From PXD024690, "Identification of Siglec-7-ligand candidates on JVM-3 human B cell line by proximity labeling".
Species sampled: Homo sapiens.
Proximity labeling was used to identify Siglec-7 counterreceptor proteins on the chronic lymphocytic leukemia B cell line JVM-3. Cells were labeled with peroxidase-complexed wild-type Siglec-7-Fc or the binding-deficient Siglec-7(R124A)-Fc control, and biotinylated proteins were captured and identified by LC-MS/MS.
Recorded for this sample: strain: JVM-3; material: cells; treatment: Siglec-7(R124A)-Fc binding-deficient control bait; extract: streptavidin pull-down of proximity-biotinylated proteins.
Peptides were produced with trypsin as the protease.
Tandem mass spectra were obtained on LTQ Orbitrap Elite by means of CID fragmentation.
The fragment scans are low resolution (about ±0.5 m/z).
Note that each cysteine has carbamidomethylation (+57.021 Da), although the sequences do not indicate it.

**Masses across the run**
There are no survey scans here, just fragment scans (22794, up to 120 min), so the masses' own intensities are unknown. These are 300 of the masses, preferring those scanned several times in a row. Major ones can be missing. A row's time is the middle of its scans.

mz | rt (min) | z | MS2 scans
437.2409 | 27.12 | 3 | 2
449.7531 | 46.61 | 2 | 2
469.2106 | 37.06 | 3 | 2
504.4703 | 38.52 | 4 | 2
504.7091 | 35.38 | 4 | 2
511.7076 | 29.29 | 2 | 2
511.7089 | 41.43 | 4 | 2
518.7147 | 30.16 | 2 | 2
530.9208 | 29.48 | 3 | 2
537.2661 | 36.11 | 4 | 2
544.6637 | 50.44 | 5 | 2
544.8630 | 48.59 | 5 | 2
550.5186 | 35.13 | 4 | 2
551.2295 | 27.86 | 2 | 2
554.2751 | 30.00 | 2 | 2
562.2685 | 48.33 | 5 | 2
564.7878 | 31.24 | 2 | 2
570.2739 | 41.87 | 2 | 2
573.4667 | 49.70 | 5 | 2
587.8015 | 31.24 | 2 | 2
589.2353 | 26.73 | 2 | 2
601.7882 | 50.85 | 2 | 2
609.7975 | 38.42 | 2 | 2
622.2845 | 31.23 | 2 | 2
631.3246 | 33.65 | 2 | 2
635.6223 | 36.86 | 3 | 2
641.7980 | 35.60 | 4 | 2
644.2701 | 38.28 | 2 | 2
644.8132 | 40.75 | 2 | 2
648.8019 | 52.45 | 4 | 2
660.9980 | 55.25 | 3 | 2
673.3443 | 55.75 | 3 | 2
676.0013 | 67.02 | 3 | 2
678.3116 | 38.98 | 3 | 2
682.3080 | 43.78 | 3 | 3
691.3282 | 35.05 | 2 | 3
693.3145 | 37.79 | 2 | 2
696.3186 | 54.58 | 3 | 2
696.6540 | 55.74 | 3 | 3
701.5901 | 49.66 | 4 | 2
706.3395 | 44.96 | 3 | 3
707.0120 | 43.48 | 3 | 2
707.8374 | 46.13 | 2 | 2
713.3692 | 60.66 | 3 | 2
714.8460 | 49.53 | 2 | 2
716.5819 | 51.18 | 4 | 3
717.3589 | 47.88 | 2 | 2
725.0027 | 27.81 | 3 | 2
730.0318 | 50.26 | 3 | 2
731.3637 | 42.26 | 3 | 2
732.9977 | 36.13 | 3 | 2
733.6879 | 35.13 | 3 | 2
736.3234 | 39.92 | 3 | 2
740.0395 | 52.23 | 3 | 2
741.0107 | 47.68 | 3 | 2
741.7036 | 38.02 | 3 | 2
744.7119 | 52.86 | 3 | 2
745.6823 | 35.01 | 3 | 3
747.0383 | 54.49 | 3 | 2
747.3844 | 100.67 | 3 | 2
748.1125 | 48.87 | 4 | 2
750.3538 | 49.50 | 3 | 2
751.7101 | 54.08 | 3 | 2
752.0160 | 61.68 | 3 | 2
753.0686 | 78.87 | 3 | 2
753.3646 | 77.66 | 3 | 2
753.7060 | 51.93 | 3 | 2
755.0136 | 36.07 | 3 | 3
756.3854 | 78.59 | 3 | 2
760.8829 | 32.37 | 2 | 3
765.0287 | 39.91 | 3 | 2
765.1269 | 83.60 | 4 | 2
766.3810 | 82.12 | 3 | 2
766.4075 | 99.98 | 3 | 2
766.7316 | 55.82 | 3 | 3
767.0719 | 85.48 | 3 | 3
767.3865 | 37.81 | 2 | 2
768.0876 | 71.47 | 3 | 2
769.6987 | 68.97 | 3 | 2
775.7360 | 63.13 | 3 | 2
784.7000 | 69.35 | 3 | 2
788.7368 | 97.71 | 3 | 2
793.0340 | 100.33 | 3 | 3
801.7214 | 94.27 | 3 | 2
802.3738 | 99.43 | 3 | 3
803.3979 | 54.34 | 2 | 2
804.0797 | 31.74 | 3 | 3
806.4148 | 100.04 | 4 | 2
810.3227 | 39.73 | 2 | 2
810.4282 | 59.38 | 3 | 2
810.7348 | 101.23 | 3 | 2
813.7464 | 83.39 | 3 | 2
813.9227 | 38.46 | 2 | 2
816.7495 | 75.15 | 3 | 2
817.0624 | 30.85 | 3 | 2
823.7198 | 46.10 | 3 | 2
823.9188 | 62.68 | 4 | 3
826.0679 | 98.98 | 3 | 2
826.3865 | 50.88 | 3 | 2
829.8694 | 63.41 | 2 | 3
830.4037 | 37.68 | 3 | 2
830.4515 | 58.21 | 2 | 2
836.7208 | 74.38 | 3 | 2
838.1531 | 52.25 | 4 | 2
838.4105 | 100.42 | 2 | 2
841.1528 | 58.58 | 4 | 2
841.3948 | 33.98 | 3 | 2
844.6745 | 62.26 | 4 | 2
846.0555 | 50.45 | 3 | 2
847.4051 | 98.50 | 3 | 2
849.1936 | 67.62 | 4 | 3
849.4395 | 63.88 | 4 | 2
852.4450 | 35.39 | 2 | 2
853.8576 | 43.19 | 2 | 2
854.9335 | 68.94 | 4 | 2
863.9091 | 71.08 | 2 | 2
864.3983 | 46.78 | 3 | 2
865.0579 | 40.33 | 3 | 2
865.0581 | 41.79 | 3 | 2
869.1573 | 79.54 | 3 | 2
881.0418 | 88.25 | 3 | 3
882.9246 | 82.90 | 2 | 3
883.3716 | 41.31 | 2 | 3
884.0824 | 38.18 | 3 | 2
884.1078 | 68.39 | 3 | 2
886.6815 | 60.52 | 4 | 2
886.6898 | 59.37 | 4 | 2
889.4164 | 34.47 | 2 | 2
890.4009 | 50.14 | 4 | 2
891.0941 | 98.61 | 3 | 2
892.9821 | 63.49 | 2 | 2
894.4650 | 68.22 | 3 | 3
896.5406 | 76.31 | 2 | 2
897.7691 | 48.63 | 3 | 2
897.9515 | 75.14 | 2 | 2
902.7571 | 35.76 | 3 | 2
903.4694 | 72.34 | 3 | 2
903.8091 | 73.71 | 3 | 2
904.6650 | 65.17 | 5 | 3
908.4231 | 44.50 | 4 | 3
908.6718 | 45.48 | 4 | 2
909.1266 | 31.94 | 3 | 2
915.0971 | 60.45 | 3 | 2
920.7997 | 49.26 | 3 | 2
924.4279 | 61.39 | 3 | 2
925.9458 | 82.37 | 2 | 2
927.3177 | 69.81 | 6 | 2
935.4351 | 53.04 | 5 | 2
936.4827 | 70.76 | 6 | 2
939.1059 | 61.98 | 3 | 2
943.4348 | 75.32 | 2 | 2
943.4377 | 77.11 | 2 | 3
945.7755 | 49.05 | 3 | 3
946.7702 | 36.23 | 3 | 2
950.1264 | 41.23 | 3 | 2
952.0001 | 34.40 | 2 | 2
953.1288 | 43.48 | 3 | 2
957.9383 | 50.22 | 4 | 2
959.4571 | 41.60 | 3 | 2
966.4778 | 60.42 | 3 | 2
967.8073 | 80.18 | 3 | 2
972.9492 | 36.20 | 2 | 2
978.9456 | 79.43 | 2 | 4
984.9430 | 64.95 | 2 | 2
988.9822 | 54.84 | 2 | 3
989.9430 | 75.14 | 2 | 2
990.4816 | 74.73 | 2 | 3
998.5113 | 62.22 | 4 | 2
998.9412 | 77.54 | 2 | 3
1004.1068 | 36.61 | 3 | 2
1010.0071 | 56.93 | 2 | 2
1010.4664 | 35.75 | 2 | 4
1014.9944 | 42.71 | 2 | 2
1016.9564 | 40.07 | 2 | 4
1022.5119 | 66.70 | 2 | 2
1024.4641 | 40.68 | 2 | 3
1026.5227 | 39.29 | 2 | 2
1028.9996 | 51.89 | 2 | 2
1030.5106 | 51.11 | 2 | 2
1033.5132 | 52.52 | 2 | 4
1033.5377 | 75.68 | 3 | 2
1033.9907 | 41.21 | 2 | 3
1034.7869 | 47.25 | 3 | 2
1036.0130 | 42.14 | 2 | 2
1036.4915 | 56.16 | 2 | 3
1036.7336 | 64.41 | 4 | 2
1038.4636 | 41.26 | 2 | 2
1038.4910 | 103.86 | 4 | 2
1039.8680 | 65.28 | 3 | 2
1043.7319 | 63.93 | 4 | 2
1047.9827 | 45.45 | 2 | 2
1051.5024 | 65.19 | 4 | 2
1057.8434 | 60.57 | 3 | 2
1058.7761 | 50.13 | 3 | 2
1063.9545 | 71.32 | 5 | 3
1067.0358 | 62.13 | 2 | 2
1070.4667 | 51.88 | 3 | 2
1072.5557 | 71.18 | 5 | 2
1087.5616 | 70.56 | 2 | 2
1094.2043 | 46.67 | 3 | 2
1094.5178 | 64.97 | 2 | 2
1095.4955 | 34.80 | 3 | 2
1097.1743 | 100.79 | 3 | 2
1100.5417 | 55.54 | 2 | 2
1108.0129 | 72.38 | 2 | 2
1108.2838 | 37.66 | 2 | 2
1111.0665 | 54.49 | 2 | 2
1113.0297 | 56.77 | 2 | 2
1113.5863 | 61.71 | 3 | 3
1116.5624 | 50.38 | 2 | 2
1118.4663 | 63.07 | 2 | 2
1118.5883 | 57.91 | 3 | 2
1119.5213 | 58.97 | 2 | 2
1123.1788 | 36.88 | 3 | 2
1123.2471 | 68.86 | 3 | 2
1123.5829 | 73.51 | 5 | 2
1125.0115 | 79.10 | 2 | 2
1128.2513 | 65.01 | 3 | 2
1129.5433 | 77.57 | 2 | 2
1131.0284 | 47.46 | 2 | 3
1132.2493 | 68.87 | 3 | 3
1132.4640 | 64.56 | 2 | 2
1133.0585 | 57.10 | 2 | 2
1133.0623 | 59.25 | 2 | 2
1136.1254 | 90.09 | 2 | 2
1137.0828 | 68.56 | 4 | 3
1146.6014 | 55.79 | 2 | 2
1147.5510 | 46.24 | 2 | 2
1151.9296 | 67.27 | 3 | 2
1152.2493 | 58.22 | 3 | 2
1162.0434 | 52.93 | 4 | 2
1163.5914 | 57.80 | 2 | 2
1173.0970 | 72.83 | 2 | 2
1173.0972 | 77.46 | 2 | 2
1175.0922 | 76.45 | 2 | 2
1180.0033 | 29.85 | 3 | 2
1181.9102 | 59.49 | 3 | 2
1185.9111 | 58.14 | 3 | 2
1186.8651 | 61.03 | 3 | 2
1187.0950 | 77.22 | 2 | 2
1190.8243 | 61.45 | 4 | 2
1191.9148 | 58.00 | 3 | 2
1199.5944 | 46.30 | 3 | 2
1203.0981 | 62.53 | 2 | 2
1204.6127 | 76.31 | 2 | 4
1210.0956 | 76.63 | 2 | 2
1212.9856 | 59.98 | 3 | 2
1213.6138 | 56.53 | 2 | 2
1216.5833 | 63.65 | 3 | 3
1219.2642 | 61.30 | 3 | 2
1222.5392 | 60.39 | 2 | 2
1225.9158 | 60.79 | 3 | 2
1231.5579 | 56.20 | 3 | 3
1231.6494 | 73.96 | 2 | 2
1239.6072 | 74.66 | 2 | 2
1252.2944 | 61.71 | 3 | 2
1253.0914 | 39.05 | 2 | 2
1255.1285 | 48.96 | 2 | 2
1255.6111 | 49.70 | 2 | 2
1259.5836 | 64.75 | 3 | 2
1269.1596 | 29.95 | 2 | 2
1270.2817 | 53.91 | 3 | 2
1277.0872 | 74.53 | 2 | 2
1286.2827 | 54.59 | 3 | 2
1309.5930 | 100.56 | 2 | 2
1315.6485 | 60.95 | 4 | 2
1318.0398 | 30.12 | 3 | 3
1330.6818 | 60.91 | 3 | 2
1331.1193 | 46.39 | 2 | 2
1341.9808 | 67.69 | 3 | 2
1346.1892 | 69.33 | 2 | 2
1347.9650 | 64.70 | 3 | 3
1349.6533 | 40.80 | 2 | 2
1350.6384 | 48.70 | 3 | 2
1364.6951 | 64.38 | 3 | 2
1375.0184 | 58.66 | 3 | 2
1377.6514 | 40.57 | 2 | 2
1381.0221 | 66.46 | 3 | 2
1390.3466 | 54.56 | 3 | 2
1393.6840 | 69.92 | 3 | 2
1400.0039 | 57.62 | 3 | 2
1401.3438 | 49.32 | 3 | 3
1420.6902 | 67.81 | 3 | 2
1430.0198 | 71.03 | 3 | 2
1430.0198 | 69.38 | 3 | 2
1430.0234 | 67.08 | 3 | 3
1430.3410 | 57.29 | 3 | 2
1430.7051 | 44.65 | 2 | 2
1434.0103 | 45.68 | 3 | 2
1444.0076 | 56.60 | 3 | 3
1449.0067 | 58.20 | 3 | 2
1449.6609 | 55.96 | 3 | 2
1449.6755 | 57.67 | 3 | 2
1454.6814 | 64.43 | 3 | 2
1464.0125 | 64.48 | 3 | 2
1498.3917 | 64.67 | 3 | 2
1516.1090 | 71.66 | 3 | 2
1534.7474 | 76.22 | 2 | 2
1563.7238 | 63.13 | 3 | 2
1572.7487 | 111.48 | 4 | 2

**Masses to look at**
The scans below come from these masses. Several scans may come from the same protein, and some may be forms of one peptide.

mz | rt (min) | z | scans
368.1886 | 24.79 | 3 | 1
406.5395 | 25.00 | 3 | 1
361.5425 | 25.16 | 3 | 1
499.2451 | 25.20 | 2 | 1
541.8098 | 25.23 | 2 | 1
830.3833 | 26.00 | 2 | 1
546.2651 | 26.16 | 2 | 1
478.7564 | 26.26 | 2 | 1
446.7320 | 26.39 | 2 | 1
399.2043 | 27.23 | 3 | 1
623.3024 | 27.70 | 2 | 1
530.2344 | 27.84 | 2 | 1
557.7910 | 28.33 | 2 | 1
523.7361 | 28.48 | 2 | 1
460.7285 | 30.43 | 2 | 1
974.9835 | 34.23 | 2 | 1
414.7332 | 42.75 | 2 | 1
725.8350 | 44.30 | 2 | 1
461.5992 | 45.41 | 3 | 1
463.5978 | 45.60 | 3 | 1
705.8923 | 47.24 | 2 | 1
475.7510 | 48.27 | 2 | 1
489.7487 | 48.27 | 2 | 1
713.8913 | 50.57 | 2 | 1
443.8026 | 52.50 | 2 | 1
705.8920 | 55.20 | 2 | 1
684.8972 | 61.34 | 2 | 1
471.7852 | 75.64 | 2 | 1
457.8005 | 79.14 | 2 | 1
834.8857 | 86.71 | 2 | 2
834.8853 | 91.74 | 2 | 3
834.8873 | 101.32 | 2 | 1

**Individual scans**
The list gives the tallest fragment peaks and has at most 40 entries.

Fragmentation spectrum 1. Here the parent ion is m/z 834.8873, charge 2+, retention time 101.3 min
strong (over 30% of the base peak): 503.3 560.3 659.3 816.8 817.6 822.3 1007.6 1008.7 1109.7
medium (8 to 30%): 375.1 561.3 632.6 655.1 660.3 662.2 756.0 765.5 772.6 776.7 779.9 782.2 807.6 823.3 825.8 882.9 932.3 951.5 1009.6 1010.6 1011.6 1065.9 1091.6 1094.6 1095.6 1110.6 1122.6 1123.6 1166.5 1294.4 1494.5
Best candidate: [Formyl]-NMSEAQSKNEFLSR, probability 0.35
Labelled peaks: 375.1 -> y3, 655.1 -> y11²⁺, 765.5 -> y6, 825.8 -> prec-H2O²⁺, 1091.6 -> y9-NH3, 1294.4 -> b11, 1494.5 -> b13

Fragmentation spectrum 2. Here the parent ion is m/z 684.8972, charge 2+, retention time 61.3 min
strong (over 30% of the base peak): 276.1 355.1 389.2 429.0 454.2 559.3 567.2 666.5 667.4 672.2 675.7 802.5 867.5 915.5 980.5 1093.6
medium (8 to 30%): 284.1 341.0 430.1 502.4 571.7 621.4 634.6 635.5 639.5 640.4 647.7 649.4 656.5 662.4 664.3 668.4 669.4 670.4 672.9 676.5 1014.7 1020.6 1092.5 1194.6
Best candidate: [Formyl]-VVGAVIDQGLITR, probability 0.90
Labelled peaks: 276.1 -> y2, 284.1 -> b3, 355.1 -> b4, 389.2 -> y3, 454.2 -> b5, 502.4 -> y4, 559.3 -> y5, 567.2 -> b6, 621.4 -> y12²⁺, 664.3 -> b7-H2O, 669.4 -> y6-H2O, 670.4 -> y6-NH3, 675.7 -> prec-H2O²⁺, 802.5 -> y7, 867.5 -> b9, 915.5 -> y8, 980.5 -> b10, 1014.7 -> y9, 1093.6 -> b11, 1194.6 -> b12

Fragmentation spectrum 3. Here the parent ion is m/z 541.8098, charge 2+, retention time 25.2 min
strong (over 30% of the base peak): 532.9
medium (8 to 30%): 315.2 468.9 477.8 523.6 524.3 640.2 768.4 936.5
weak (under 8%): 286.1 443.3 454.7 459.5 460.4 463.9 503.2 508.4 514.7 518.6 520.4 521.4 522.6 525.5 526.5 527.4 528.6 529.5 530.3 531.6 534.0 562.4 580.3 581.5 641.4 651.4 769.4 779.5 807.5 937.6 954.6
Best candidate: none found

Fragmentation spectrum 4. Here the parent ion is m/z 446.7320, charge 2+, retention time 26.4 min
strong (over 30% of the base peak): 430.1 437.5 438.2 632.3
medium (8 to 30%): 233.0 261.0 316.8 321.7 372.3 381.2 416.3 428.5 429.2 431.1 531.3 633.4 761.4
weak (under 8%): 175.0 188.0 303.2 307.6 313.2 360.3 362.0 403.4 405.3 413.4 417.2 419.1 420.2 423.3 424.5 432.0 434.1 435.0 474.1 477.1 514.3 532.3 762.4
Best candidate: METDIKR, probability 0.99
Labelled peaks: 175.0 -> y1, 233.0 -> a2, 261.0 -> b2, 303.2 -> y2, 316.8 -> y5²⁺, 362.0 -> b3, 372.3 -> y6-H2O²⁺, 381.2 -> y6²⁺, 416.3 -> y3, 417.2 -> y3 isotope, 437.5 -> prec-H2O²⁺, 477.1 -> b4, 514.3 -> y4-NH3, 531.3 -> y4, 532.3 -> y4 isotope, 632.3 -> y5, 633.4 -> y5 isotope, 761.4 -> y6, 762.4 -> y6 isotope

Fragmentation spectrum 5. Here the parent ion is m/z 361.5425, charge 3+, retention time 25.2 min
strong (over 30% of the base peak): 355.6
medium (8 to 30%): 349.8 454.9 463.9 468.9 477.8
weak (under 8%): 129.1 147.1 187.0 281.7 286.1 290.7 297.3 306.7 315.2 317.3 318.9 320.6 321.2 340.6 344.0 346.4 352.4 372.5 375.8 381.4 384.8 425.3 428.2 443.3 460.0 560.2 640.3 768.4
Best candidate: [Formyl]-KFQAHKPAK, probability 0.75
Labelled peaks: 315.2 -> y3, 320.6 -> b5²⁺, 355.6 -> prec-H2O³⁺, 384.8 -> b6²⁺, 443.3 -> y4, 454.9 -> y8-H2O²⁺, 463.9 -> y8²⁺, 468.9 -> b8²⁺, 640.3 -> b5, 768.4 -> b6

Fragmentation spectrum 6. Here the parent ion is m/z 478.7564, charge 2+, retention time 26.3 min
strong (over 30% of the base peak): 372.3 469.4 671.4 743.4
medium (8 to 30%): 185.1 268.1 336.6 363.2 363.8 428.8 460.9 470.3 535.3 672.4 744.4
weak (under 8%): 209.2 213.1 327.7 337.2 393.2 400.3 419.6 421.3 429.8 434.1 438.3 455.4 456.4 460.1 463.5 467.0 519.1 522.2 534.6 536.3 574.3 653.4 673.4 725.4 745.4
Best candidate: [Formyl]-EKPPSSGVK, probability 0.85
Labelled peaks: 268.1 -> b2-H2O, 336.6 -> y7²⁺, 400.3 -> y8²⁺, 469.4 -> prec-H2O²⁺, 574.3 -> y6, 653.4 -> y7-H2O, 671.4 -> y7, 672.4 -> y7 isotope

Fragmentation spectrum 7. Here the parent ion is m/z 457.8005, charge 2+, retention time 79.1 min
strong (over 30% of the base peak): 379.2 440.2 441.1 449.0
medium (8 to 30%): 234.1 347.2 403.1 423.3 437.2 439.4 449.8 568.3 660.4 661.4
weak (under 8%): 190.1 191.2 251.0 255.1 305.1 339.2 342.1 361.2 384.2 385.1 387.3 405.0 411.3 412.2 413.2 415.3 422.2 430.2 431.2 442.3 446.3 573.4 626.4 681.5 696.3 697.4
Best candidate: [Formyl]-LLSILLSK, probability 0.90
Labelled peaks: 234.1 -> y2, 255.1 -> b2, 342.1 -> b3, 347.2 -> y3, 387.3 -> y7²⁺, 437.2 -> b4-H2O, 449.0 -> prec-H2O²⁺, 568.3 -> b5, 573.4 -> y5, 660.4 -> y6, 661.4 -> y6 isotope, 681.5 -> b6

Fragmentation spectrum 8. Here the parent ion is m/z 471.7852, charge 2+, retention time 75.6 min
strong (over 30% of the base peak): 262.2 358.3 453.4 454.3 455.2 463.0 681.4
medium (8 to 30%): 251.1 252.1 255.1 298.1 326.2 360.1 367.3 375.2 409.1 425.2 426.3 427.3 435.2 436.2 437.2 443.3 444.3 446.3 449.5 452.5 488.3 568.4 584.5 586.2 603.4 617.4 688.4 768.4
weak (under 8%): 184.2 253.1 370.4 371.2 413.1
Best candidate: [Formyl]-LIAELLSR, probability 0.90
Labelled peaks: 255.1 -> b2, 262.2 -> y2, 326.2 -> b3, 375.2 -> y3, 427.3 -> a4, 437.2 -> b4-H2O, 463.0 -> prec-H2O²⁺, 488.3 -> y4, 568.4 -> b5, 617.4 -> y5, 681.4 -> b6, 688.4 -> y6, 768.4 -> b7

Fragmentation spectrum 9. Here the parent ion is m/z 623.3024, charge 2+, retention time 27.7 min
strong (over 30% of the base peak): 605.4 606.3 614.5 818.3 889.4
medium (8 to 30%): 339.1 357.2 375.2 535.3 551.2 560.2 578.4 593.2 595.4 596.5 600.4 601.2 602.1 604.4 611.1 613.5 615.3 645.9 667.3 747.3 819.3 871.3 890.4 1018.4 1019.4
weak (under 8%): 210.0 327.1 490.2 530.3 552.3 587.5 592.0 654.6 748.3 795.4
Best candidate: [Formyl]-AKEAAEQDVEK, probability 0.80
Labelled peaks: 210.0 -> b2-H2O, 339.1 -> b3-H2O, 357.2 -> b3, 375.2 -> y3, 490.2 -> y4, 601.2 -> y5-NH3, 614.5 -> prec-H2O²⁺, 747.3 -> y6, 748.3 -> y6 isotope, 818.3 -> y7, 819.3 -> y7 isotope, 871.3 -> b8, 889.4 -> y8, 890.4 -> y8 isotope, 1018.4 -> y9, 1019.4 -> y9 isotope

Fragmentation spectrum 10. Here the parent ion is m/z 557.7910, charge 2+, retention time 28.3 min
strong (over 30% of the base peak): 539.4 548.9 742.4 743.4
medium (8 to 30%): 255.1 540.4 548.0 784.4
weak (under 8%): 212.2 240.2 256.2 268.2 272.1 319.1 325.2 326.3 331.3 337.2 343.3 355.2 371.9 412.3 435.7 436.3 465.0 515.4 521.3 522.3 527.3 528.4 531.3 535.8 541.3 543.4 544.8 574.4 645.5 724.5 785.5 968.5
Best candidate: [Formyl]-SEKPAGADLAK, probability 0.70; S[Formyl]EKPAGADLAK, probability 0.20
Labelled peaks for the first candidate: 331.3 -> y3, 355.2 -> b3-H2O, 371.9 -> y8²⁺, 541.3 -> b5, 548.9 -> prec-H2O²⁺, 574.4 -> y6, 645.5 -> y7, 724.5 -> y8-H2O, 742.4 -> y8, 743.4 -> y8 isotope, 784.4 -> b8, 785.5 -> b8 isotope, 968.5 -> b10

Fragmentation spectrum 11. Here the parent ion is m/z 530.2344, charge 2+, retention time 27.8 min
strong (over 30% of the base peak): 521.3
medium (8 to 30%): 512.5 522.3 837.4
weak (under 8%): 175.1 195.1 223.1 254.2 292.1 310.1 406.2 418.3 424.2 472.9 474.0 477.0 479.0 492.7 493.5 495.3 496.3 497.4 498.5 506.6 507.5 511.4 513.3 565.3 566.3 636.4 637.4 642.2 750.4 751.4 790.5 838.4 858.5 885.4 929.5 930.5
Best candidate: [Formyl]-GHSNAFQDR, probability 0.85
Labelled peaks: 175.1 -> y1, 223.1 -> b2, 310.1 -> b3, 406.2 -> b4-H2O, 418.3 -> y3, 424.2 -> b4, 495.3 -> b5, 496.3 -> b5 isotope, 521.3 -> prec-H2O²⁺, 565.3 -> y4, 566.3 -> y4 isotope, 636.4 -> y5, 637.4 -> y5 isotope, 750.4 -> y6, 751.4 -> y6 isotope, 837.4 -> y7, 838.4 -> y7 isotope, 885.4 -> b8

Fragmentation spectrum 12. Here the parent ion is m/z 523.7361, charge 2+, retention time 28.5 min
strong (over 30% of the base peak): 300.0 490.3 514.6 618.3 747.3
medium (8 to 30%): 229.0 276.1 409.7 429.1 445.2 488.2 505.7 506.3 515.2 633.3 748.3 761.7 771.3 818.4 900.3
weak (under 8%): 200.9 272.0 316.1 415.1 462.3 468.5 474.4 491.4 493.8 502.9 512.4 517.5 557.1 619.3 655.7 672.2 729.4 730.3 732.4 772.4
Best candidate: [Formyl]-EAAEQDVEK, probability 0.90
Labelled peaks: 200.9 -> a2, 229.0 -> b2, 272.0 -> a3, 276.1 -> y2, 300.0 -> b3, 409.7 -> y7²⁺, 429.1 -> b4, 445.2 -> y8²⁺, 490.3 -> y4, 491.4 -> y4 isotope, 514.6 -> prec-H2O²⁺, 557.1 -> b5, 618.3 -> y5, 619.3 -> y5 isotope, 672.2 -> b6, 729.4 -> y6-H2O, 730.3 -> y6-NH3, 747.3 -> y6, 748.3 -> y6 isotope, 771.3 -> b7, 772.4 -> b7 isotope, 818.4 -> y7, 900.3 -> b8

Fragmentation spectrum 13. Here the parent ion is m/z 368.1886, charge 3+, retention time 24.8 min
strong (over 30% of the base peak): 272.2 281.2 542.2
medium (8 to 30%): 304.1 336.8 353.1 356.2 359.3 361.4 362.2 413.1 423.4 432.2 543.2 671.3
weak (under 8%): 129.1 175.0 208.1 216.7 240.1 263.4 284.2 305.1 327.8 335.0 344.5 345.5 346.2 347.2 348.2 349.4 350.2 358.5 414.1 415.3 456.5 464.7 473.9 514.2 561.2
Best candidate: [Formyl]-RVEEEKER, probability 0.80
Labelled peaks: 175.0 -> y1, 281.2 -> y4²⁺, 284.2 -> b2, 304.1 -> y2, 345.5 -> y5²⁺, 362.2 -> prec-H2O³⁺, 413.1 -> b3, 414.1 -> b3 isotope, 432.2 -> y3, 464.7 -> b7²⁺, 542.2 -> b4, 543.2 -> b4 isotope, 561.2 -> y4, 671.3 -> b5

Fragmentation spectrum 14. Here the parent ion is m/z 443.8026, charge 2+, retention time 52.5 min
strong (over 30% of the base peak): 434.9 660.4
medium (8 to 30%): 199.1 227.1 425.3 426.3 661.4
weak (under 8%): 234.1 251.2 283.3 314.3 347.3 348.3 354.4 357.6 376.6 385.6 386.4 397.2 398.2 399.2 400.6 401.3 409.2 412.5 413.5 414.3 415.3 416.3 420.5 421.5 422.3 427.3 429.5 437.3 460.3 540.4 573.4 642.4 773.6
Relative to scan 7, the neutral mass is about 28.00 Da lighter. Recurring here: scan 7's y3, y5 and y6. Moved by the same mass: that scan's b2 to 227.1, b3 to 314.3, b5 to 540.4.
Best candidate: LLSILLSK, probability 0.99
Labelled peaks: 199.1 -> a2, 227.1 -> b2, 314.3 -> b3, 347.3 -> y3, 427.3 -> b4, 434.9 -> prec-H2O²⁺, 460.3 -> y4, 540.4 -> b5, 573.4 -> y5, 642.4 -> y6-H2O, 660.4 -> y6, 661.4 -> y6 isotope, 773.6 -> y7

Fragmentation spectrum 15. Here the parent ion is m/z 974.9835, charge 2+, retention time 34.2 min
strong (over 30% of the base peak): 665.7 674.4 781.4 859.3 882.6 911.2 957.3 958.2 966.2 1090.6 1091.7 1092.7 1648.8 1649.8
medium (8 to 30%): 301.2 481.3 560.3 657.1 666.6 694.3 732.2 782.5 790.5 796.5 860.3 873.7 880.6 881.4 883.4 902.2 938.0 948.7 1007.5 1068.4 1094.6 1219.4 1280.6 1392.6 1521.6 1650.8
Best candidate: [Formyl]-SLEEDQEPIVSHQKPGK, probability 0.75; S[Formyl]LEEDQEPIVSHQKPGK, probability 0.15
Labelled peaks for the first candidate: 301.2 -> y3, 674.4 -> y12²⁺, 694.3 -> y6, 732.2 -> y13²⁺, 781.4 -> y7, 782.5 -> y7 isotope, 796.5 -> y14²⁺, 859.3 -> b7, 860.3 -> b7 isotope, 873.7 -> b15²⁺, 880.6 -> y8, 881.4 -> y8 isotope, 966.2 -> prec-H2O²⁺, 1090.6 -> y10, 1091.7 -> y10 isotope, 1392.6 -> b12, 1648.8 -> b14, 1649.8 -> b14 isotope

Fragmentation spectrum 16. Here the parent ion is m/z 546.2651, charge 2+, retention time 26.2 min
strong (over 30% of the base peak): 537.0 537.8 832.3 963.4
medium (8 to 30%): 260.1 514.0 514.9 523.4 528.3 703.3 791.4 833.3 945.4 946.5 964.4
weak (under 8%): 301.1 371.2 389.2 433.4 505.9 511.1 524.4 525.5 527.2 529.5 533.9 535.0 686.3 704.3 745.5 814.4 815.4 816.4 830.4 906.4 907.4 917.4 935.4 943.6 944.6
Best candidate: KGDSS[Formyl]AEELK, probability 0.75; KGDS[Formyl]SAEELK, probability 0.05
Labelled peaks for the first candidate: 260.1 -> y2, 301.1 -> b3, 389.2 -> y3, 537.0 -> prec-H2O²⁺, 703.3 -> b7, 791.4 -> y7, 814.4 -> b8-H2O, 815.4 -> b8-NH3, 832.3 -> b8, 833.3 -> b8 isotope, 906.4 -> y8, 907.4 -> y8 isotope, 917.4 -> a9, 945.4 -> b9, 946.5 -> b9 isotope, 963.4 -> y9, 964.4 -> y9 isotope

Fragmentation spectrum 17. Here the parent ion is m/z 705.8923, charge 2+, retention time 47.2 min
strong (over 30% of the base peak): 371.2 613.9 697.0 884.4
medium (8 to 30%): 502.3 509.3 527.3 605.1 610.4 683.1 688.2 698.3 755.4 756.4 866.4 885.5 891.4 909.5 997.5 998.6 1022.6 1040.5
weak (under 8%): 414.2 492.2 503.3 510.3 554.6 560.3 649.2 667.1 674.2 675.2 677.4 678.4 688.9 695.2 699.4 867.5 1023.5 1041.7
Best candidate: LATQLT[Formyl]GPVMPVR, probability 0.90
Labelled peaks: 371.2 -> y3, 414.2 -> b4, 502.3 -> y4, 503.3 -> y4 isotope, 509.3 -> b5-H2O, 527.3 -> b5, 613.9 -> y11²⁺, 697.0 -> prec-H2O²⁺, 698.3 -> y6, 699.4 -> y6 isotope, 755.4 -> y7, 756.4 -> y7 isotope, 866.4 -> y8-H2O, 884.4 -> y8, 885.5 -> y8 isotope, 891.4 -> b9-H2O, 909.5 -> b9, 997.5 -> y9, 998.6 -> y9 isotope, 1022.6 -> b10-H2O, 1040.5 -> b10, 1041.7 -> b10 isotope

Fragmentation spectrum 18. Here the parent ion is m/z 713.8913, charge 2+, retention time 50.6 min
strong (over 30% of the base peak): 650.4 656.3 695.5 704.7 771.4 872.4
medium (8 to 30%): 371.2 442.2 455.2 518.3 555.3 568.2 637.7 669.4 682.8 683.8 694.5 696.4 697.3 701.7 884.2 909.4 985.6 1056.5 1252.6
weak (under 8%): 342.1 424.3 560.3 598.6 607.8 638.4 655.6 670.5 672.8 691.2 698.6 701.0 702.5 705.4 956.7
Against scan 17, this peptide measures about 16.00 Da heavier. The peaks in common include that scan's b9 and y3. Shifted by that mass: scan 17's b10 to 1056.5, y4 to 518.3, y7 to 771.4.
Best candidate: [Formyl]-LATQLTGPVM[Oxidation]PVR, probability 0.90
Labelled peaks: 371.2 -> y3, 424.3 -> b4-H2O, 442.2 -> b4, 518.3 -> y4, 555.3 -> b5, 607.8 -> y11²⁺, 638.4 -> b6-H2O, 656.3 -> b6, 704.7 -> prec-H2O²⁺, 771.4 -> y7, 872.4 -> y8, 909.4 -> b9, 985.6 -> y9, 1056.5 -> b10, 1252.6 -> b12

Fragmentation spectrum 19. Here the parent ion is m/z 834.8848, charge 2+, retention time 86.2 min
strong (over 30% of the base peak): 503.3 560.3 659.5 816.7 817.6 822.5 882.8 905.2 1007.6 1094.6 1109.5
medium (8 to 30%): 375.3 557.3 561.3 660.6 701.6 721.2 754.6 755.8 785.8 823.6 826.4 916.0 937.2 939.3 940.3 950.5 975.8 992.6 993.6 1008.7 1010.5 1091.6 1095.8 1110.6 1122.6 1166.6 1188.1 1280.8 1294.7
Best candidate: unidentified

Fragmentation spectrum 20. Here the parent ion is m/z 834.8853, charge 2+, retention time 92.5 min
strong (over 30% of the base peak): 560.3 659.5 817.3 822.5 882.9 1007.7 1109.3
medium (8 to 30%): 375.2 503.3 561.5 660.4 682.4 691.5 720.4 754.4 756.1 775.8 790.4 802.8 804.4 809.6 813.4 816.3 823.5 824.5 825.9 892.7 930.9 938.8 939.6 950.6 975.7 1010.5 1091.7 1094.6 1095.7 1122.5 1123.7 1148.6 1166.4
Best candidate: none found

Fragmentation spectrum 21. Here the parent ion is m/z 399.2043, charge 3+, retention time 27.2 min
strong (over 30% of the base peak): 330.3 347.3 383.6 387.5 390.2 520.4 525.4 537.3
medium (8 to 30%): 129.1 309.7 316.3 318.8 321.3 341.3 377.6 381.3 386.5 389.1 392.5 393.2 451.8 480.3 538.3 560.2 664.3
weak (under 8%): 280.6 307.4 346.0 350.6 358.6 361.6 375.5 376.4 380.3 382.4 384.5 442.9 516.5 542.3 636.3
Best candidate: [Formyl]-KHEHVGSFAR, probability 0.60; K[Formyl]HEHVGSFAR, probability 0.15
Labelled peaks for the first candidate: 129.1 -> a1, 280.6 -> b4²⁺, 309.7 -> y6-H2O²⁺, 318.8 -> y6²⁺, 321.3 -> b5-H2O²⁺, 330.3 -> b5²⁺, 341.3 -> b9³⁺ or y9-H2O³⁺, 347.3 -> y9³⁺, 358.6 -> b6²⁺, 387.5 -> y7²⁺, 393.2 -> y3, 442.9 -> y8-H2O²⁺, 451.8 -> y8²⁺, 480.3 -> y4, 520.4 -> y9²⁺, 537.3 -> y5, 538.3 -> y5 isotope, 542.3 -> b4-H2O, 560.2 -> b4, 636.3 -> y6

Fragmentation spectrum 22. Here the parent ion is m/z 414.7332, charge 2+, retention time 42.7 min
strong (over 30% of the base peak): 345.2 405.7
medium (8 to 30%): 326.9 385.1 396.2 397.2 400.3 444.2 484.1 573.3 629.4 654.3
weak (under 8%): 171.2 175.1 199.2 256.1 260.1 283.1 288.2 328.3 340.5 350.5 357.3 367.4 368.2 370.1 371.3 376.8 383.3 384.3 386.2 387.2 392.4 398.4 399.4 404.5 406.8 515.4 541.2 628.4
Best candidate: [Formyl]-NLEVGIR, probability 0.90
Labelled peaks: 175.1 -> y1, 256.1 -> b2, 288.2 -> y2, 345.2 -> y3, 368.2 -> b3-NH3, 385.1 -> b3, 386.2 -> b3 isotope, 405.7 -> prec-H2O²⁺, 444.2 -> y4, 484.1 -> b4, 541.2 -> b5, 573.3 -> y5, 654.3 -> b6

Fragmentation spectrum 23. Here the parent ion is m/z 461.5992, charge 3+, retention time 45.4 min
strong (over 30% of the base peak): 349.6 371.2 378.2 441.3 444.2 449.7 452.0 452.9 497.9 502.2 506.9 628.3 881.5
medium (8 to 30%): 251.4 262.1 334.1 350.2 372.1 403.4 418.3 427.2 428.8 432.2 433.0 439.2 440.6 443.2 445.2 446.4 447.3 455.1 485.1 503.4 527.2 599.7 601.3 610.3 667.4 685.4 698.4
Against scan 17, this peptide measures about 27.99 Da lighter. Recurring here: that scan's b5, y3, y4 and y6. Moved by the same mass, divided by the ion's charge: scan 17's b9 to 881.5, y11²⁺ to 599.7.
Best candidate: LATQLTGPVMPVR, probability 0.99
Labelled peaks: 349.6 -> y6²⁺, 371.2 -> y3, 372.1 -> y3 isotope, 378.2 -> y7²⁺, 428.8 -> y8²⁺, 432.2 -> b9-H2O²⁺, 441.3 -> b9²⁺, 497.9 -> b10-H2O²⁺, 502.2 -> y4, 503.4 -> y4 isotope, 506.9 -> b10²⁺, 527.2 -> b5, 599.7 -> y11²⁺, 601.3 -> y5, 628.3 -> b6, 667.4 -> b7-H2O, 685.4 -> b7, 698.4 -> y6, 881.5 -> b9

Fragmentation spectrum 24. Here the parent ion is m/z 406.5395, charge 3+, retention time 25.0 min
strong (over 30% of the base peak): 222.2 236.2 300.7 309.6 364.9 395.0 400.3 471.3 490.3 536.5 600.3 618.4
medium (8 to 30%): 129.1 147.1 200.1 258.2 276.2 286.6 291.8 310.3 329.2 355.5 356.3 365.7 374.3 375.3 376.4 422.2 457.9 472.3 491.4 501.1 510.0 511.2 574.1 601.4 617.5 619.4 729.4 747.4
Relative to scan 12, this peptide measures about 171.14 Da heavier. The peaks in common include scan 12's y2, y4, y5 and y6. Shifted by that mass: scan 12's b2 to 400.3 (b4 here), b3 to 471.3 (b5 here), b4 to 600.3 (b6 here).
Best candidate: AKEAAEQDVEK, probability 0.99
Labelled peaks: 147.1 -> y1, 200.1 -> b2, 236.2 -> b5²⁺, 258.2 -> y2-H2O, 276.2 -> y2, 291.8 -> b6-H2O²⁺, 300.7 -> b6²⁺, 309.6 -> y5²⁺, 329.2 -> b3, 364.9 -> b7²⁺, 374.3 -> y6²⁺, 400.3 -> b4, 422.2 -> b8²⁺, 471.3 -> b5, 490.3 -> y4, 491.4 -> y4 isotope, 510.0 -> y9²⁺, 536.5 -> b10²⁺, 574.1 -> y10²⁺, 600.3 -> b6, 601.4 -> b6 isotope, 618.4 -> y5, 619.4 -> y5 isotope, 747.4 -> y6

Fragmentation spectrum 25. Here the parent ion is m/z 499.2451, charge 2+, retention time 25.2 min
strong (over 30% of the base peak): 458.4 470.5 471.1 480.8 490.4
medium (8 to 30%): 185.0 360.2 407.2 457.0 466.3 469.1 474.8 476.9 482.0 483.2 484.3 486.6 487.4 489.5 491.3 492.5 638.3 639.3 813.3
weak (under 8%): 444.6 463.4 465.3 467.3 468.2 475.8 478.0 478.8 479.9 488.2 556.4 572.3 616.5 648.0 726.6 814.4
Best candidate: [Formyl]-RPPSGDNAR, probability 0.75
Labelled peaks: 185.0 -> b1, 360.2 -> y3, 407.2 -> y8²⁺, 466.3 -> b4, 490.4 -> prec-H2O²⁺, 638.3 -> b6, 639.3 -> b6 isotope, 813.3 -> y8, 814.4 -> y8 isotope

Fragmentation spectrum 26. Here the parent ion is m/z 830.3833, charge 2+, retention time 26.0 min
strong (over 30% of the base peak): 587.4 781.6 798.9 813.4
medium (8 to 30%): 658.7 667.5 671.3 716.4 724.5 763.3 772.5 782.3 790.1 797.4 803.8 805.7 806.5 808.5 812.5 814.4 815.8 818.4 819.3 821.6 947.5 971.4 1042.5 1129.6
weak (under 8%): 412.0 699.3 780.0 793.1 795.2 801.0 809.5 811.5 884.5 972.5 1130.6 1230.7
Best candidate: [Formyl]-GNTETSASASQTNHVK, probability 0.25; GNT[Formyl]ETSASASQTNHVK, probability 0.10
Labelled peaks for the first candidate: 412.0 -> b4-H2O, 671.3 -> b7-H2O, 813.4 -> y7, 814.4 -> y7 isotope, 821.6 -> prec-H2O²⁺, 884.5 -> y8, 971.4 -> y9, 972.5 -> y9 isotope, 1042.5 -> y10, 1129.6 -> y11, 1130.6 -> y11 isotope, 1230.7 -> y12

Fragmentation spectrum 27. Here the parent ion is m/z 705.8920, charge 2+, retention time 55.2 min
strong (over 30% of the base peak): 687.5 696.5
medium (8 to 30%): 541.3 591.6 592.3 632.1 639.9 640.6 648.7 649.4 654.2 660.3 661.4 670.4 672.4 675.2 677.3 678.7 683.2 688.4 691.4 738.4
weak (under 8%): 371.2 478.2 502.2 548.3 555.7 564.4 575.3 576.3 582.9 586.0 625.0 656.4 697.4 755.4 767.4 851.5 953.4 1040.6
Best candidate: unknown

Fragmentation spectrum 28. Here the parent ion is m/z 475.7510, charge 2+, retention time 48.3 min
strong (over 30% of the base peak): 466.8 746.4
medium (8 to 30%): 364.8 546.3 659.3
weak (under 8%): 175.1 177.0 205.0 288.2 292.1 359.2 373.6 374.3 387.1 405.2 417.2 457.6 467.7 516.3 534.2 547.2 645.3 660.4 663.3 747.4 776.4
Best candidate: GFSLEELR, probability 0.99
Labelled peaks: 175.1 -> y1, 177.0 -> a2, 205.0 -> b2, 288.2 -> y2, 292.1 -> b3, 364.8 -> y6-H2O²⁺, 373.6 -> y6²⁺, 387.1 -> b4-H2O, 405.2 -> b4, 417.2 -> y3, 466.8 -> prec-H2O²⁺, 534.2 -> b5, 546.3 -> y4, 547.2 -> y4 isotope, 659.3 -> y5, 660.4 -> y5 isotope, 663.3 -> b6, 746.4 -> y6, 747.4 -> y6 isotope, 776.4 -> b7

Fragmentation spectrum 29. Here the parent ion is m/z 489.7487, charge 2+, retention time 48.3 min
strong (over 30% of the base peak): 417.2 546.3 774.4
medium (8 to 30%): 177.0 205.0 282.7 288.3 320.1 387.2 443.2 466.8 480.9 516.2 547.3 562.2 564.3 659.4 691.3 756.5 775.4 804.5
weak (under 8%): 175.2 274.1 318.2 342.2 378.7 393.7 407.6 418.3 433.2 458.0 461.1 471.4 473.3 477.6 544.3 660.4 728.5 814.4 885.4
Compared with scan 28, this peptide measures about 28.00 Da heavier. The peaks in common include scan 28's b2, y1, y2, y3, y4 and y5. Shifted by that mass: scan 28's b3 to 320.1, b4 to 433.2, b5 to 562.2, b6 to 691.3, b7 to 804.5.
Best candidate: GFS[Formyl]LEELR, probability 0.90
Labelled peaks: 175.2 -> y1, 177.0 -> a2, 205.0 -> b2, 288.3 -> y2, 320.1 -> b3, 378.7 -> y6-H2O²⁺, 417.2 -> y3, 418.3 -> y3 isotope, 433.2 -> b4, 480.9 -> prec-H2O²⁺, 544.3 -> b5-H2O, 546.3 -> y4, 547.3 -> y4 isotope, 562.2 -> b5, 659.4 -> y5, 660.4 -> y5 isotope, 691.3 -> b6, 774.4 -> y6, 775.4 -> y6 isotope, 804.5 -> b7

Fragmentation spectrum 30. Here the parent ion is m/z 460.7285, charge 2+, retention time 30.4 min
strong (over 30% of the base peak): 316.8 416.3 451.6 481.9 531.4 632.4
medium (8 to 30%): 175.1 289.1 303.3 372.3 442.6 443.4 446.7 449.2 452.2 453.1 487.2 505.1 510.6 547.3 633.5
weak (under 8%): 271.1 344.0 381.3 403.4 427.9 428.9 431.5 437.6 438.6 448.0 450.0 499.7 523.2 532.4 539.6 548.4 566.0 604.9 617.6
Compared with scan 4, this peptide measures about 27.99 Da heavier. The peaks in common include scan 4's y1, y2, y3, y4, y5, y5²⁺ and y6²⁺. Shifted by that mass: that scan's b2 to 289.1, b4 to 505.1.
Best candidate: [Formyl]-METDIKR, probability 0.85
Labelled peaks: 175.1 -> y1, 271.1 -> b2-H2O, 289.1 -> b2, 303.3 -> y2, 316.8 -> y5²⁺, 372.3 -> b3-H2O or y6-H2O²⁺, 381.3 -> y6²⁺, 416.3 -> y3, 451.6 -> prec-H2O²⁺, 487.2 -> b4-H2O, 505.1 -> b4, 531.4 -> y4, 532.4 -> y4 isotope, 632.4 -> y5, 633.5 -> y5 isotope

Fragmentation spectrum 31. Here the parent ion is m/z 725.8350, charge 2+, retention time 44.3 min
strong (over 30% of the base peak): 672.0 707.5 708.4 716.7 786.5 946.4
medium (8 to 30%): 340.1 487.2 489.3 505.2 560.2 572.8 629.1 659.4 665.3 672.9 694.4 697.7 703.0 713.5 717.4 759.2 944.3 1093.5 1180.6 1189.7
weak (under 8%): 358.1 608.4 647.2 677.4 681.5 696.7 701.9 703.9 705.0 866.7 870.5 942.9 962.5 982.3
Best candidate: [Formyl]-NQSFCPTVNLDK, probability 0.85
Labelled peaks: 340.1 -> b3-H2O, 358.1 -> b3, 487.2 -> b4-H2O, 489.3 -> y4, 505.2 -> b4, 647.2 -> b5-H2O, 665.3 -> b5, 716.7 -> prec-H2O²⁺, 786.5 -> y7, 944.3 -> b8-H2O, 946.4 -> y8, 962.5 -> b8, 1093.5 -> y9, 1180.6 -> y10, 1189.7 -> b10

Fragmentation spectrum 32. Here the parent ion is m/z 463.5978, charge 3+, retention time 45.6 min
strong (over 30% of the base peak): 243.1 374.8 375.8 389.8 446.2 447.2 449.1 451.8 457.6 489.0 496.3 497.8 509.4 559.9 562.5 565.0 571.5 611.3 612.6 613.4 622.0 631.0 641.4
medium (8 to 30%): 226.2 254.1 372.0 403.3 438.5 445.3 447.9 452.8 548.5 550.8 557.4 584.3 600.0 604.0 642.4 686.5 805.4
Best candidate: [Formyl]-LRTIVQKMPM[Oxidation]K, probability 0.65; LRT[Formyl]IVQKMPM[Oxidation]K, probability 0.20
Labelled peaks for the first candidate: 389.8 -> y6²⁺, 457.6 -> prec-H2O³⁺, 496.3 -> y8²⁺, 548.5 -> b9²⁺, 611.3 -> b5, 622.0 -> b10²⁺

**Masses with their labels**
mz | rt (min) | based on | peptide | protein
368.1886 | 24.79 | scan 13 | [Formyl]-RVEEEKER (uncertain) | AKAP17A, if the peptide is right
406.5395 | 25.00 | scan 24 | AKEAAEQDVEK | RPL13
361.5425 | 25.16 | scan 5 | [Formyl]-KFQAHKPAK (uncertain) | C19orf53, if the peptide is right
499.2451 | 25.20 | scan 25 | [Formyl]-RPPSGDNAR (uncertain) | ELOA, if the peptide is right
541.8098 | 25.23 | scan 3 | not assigned | -
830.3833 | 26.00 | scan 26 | [Formyl]-GNTETSASASQTNHVK (only a guess) | CDK13, if the peptide is right
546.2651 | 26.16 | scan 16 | KGDSS[Formyl]AEELK (uncertain) | RPL13, if the peptide is right
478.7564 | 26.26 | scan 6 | [Formyl]-EKPPSSGVK | ELOA
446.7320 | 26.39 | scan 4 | METDIKR | LLPH
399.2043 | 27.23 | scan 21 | [Formyl]-KHEHVGSFAR (uncertain) | ELOA, if the peptide is right
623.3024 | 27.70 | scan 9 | [Formyl]-AKEAAEQDVEK (uncertain) | RPL13, if the peptide is right
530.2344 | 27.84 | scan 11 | [Formyl]-GHSNAFQDR | ELOA
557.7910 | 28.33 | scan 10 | [Formyl]-SEKPAGADLAK (site uncertain) | ELOA
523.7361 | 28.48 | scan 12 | [Formyl]-EAAEQDVEK | RPL13
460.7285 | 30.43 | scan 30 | [Formyl]-METDIKR | LLPH
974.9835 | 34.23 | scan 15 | [Formyl]-SLEEDQEPIVSHQKPGK (site uncertain) | ELOA
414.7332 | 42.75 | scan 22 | [Formyl]-NLEVGIR | C19orf53
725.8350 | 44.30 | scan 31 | [Formyl]-NQSFCPTVNLDK | RPL27A
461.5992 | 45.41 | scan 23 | LATQLTGPVMPVR | RPL13
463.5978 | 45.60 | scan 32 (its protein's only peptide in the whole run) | [Formyl]-LRTIVQKMPM[Oxidation]K (site uncertain) | CHL1 (rests on one peptide)
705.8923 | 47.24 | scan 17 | LATQLT[Formyl]GPVMPVR | RPL13
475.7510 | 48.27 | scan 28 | GFSLEELR | RPL13
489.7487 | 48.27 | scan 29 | GFS[Formyl]LEELR | RPL13
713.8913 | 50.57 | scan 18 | [Formyl]-LATQLTGPVM[Oxidation]PVR | RPL13
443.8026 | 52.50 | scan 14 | LLSILLSK | AKAP17A (or a close relative)
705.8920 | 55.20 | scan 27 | not assigned | -
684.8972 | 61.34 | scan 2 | [Formyl]-VVGAVIDQGLITR | C11orf98
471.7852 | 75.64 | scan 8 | [Formyl]-LIAELLSR | AKAP17A (or a close relative)
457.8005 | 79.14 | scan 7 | [Formyl]-LLSILLSK | AKAP17A (or a close relative)
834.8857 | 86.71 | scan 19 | not assigned | -
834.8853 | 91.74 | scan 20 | not assigned | -
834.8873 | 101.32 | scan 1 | [Formyl]-NMSEAQSKNEFLSR (only a guess) | CEP290, if the peptide is right

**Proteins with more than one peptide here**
- Scans 6, 10, 11 and 15: 4 peptides of Elongin-A (ELOA, Q14241). These scans cover residues 196-221, 291-299 and 462-472 of its 772 residues. Scans 21 and 25 may belong here too.
- Scans 7, 8 and 14: 2 peptides of A-kinase anchor protein 17A (AKAP17A, Q02040). These scans cover residues 375-382 and 438-445 of its 695 residues. Each could also come from a close relative. Scan 13 may belong here too.
- Scans 12, 17, 18, 23, 24, 28 and 29: 4 peptides of Large ribosomal subunit protein eL13 (RPL13, P26373). These scans cover residues 75-82, 146-158 and 199-209 of its 211 residues. Scans 9 and 16 may belong here too.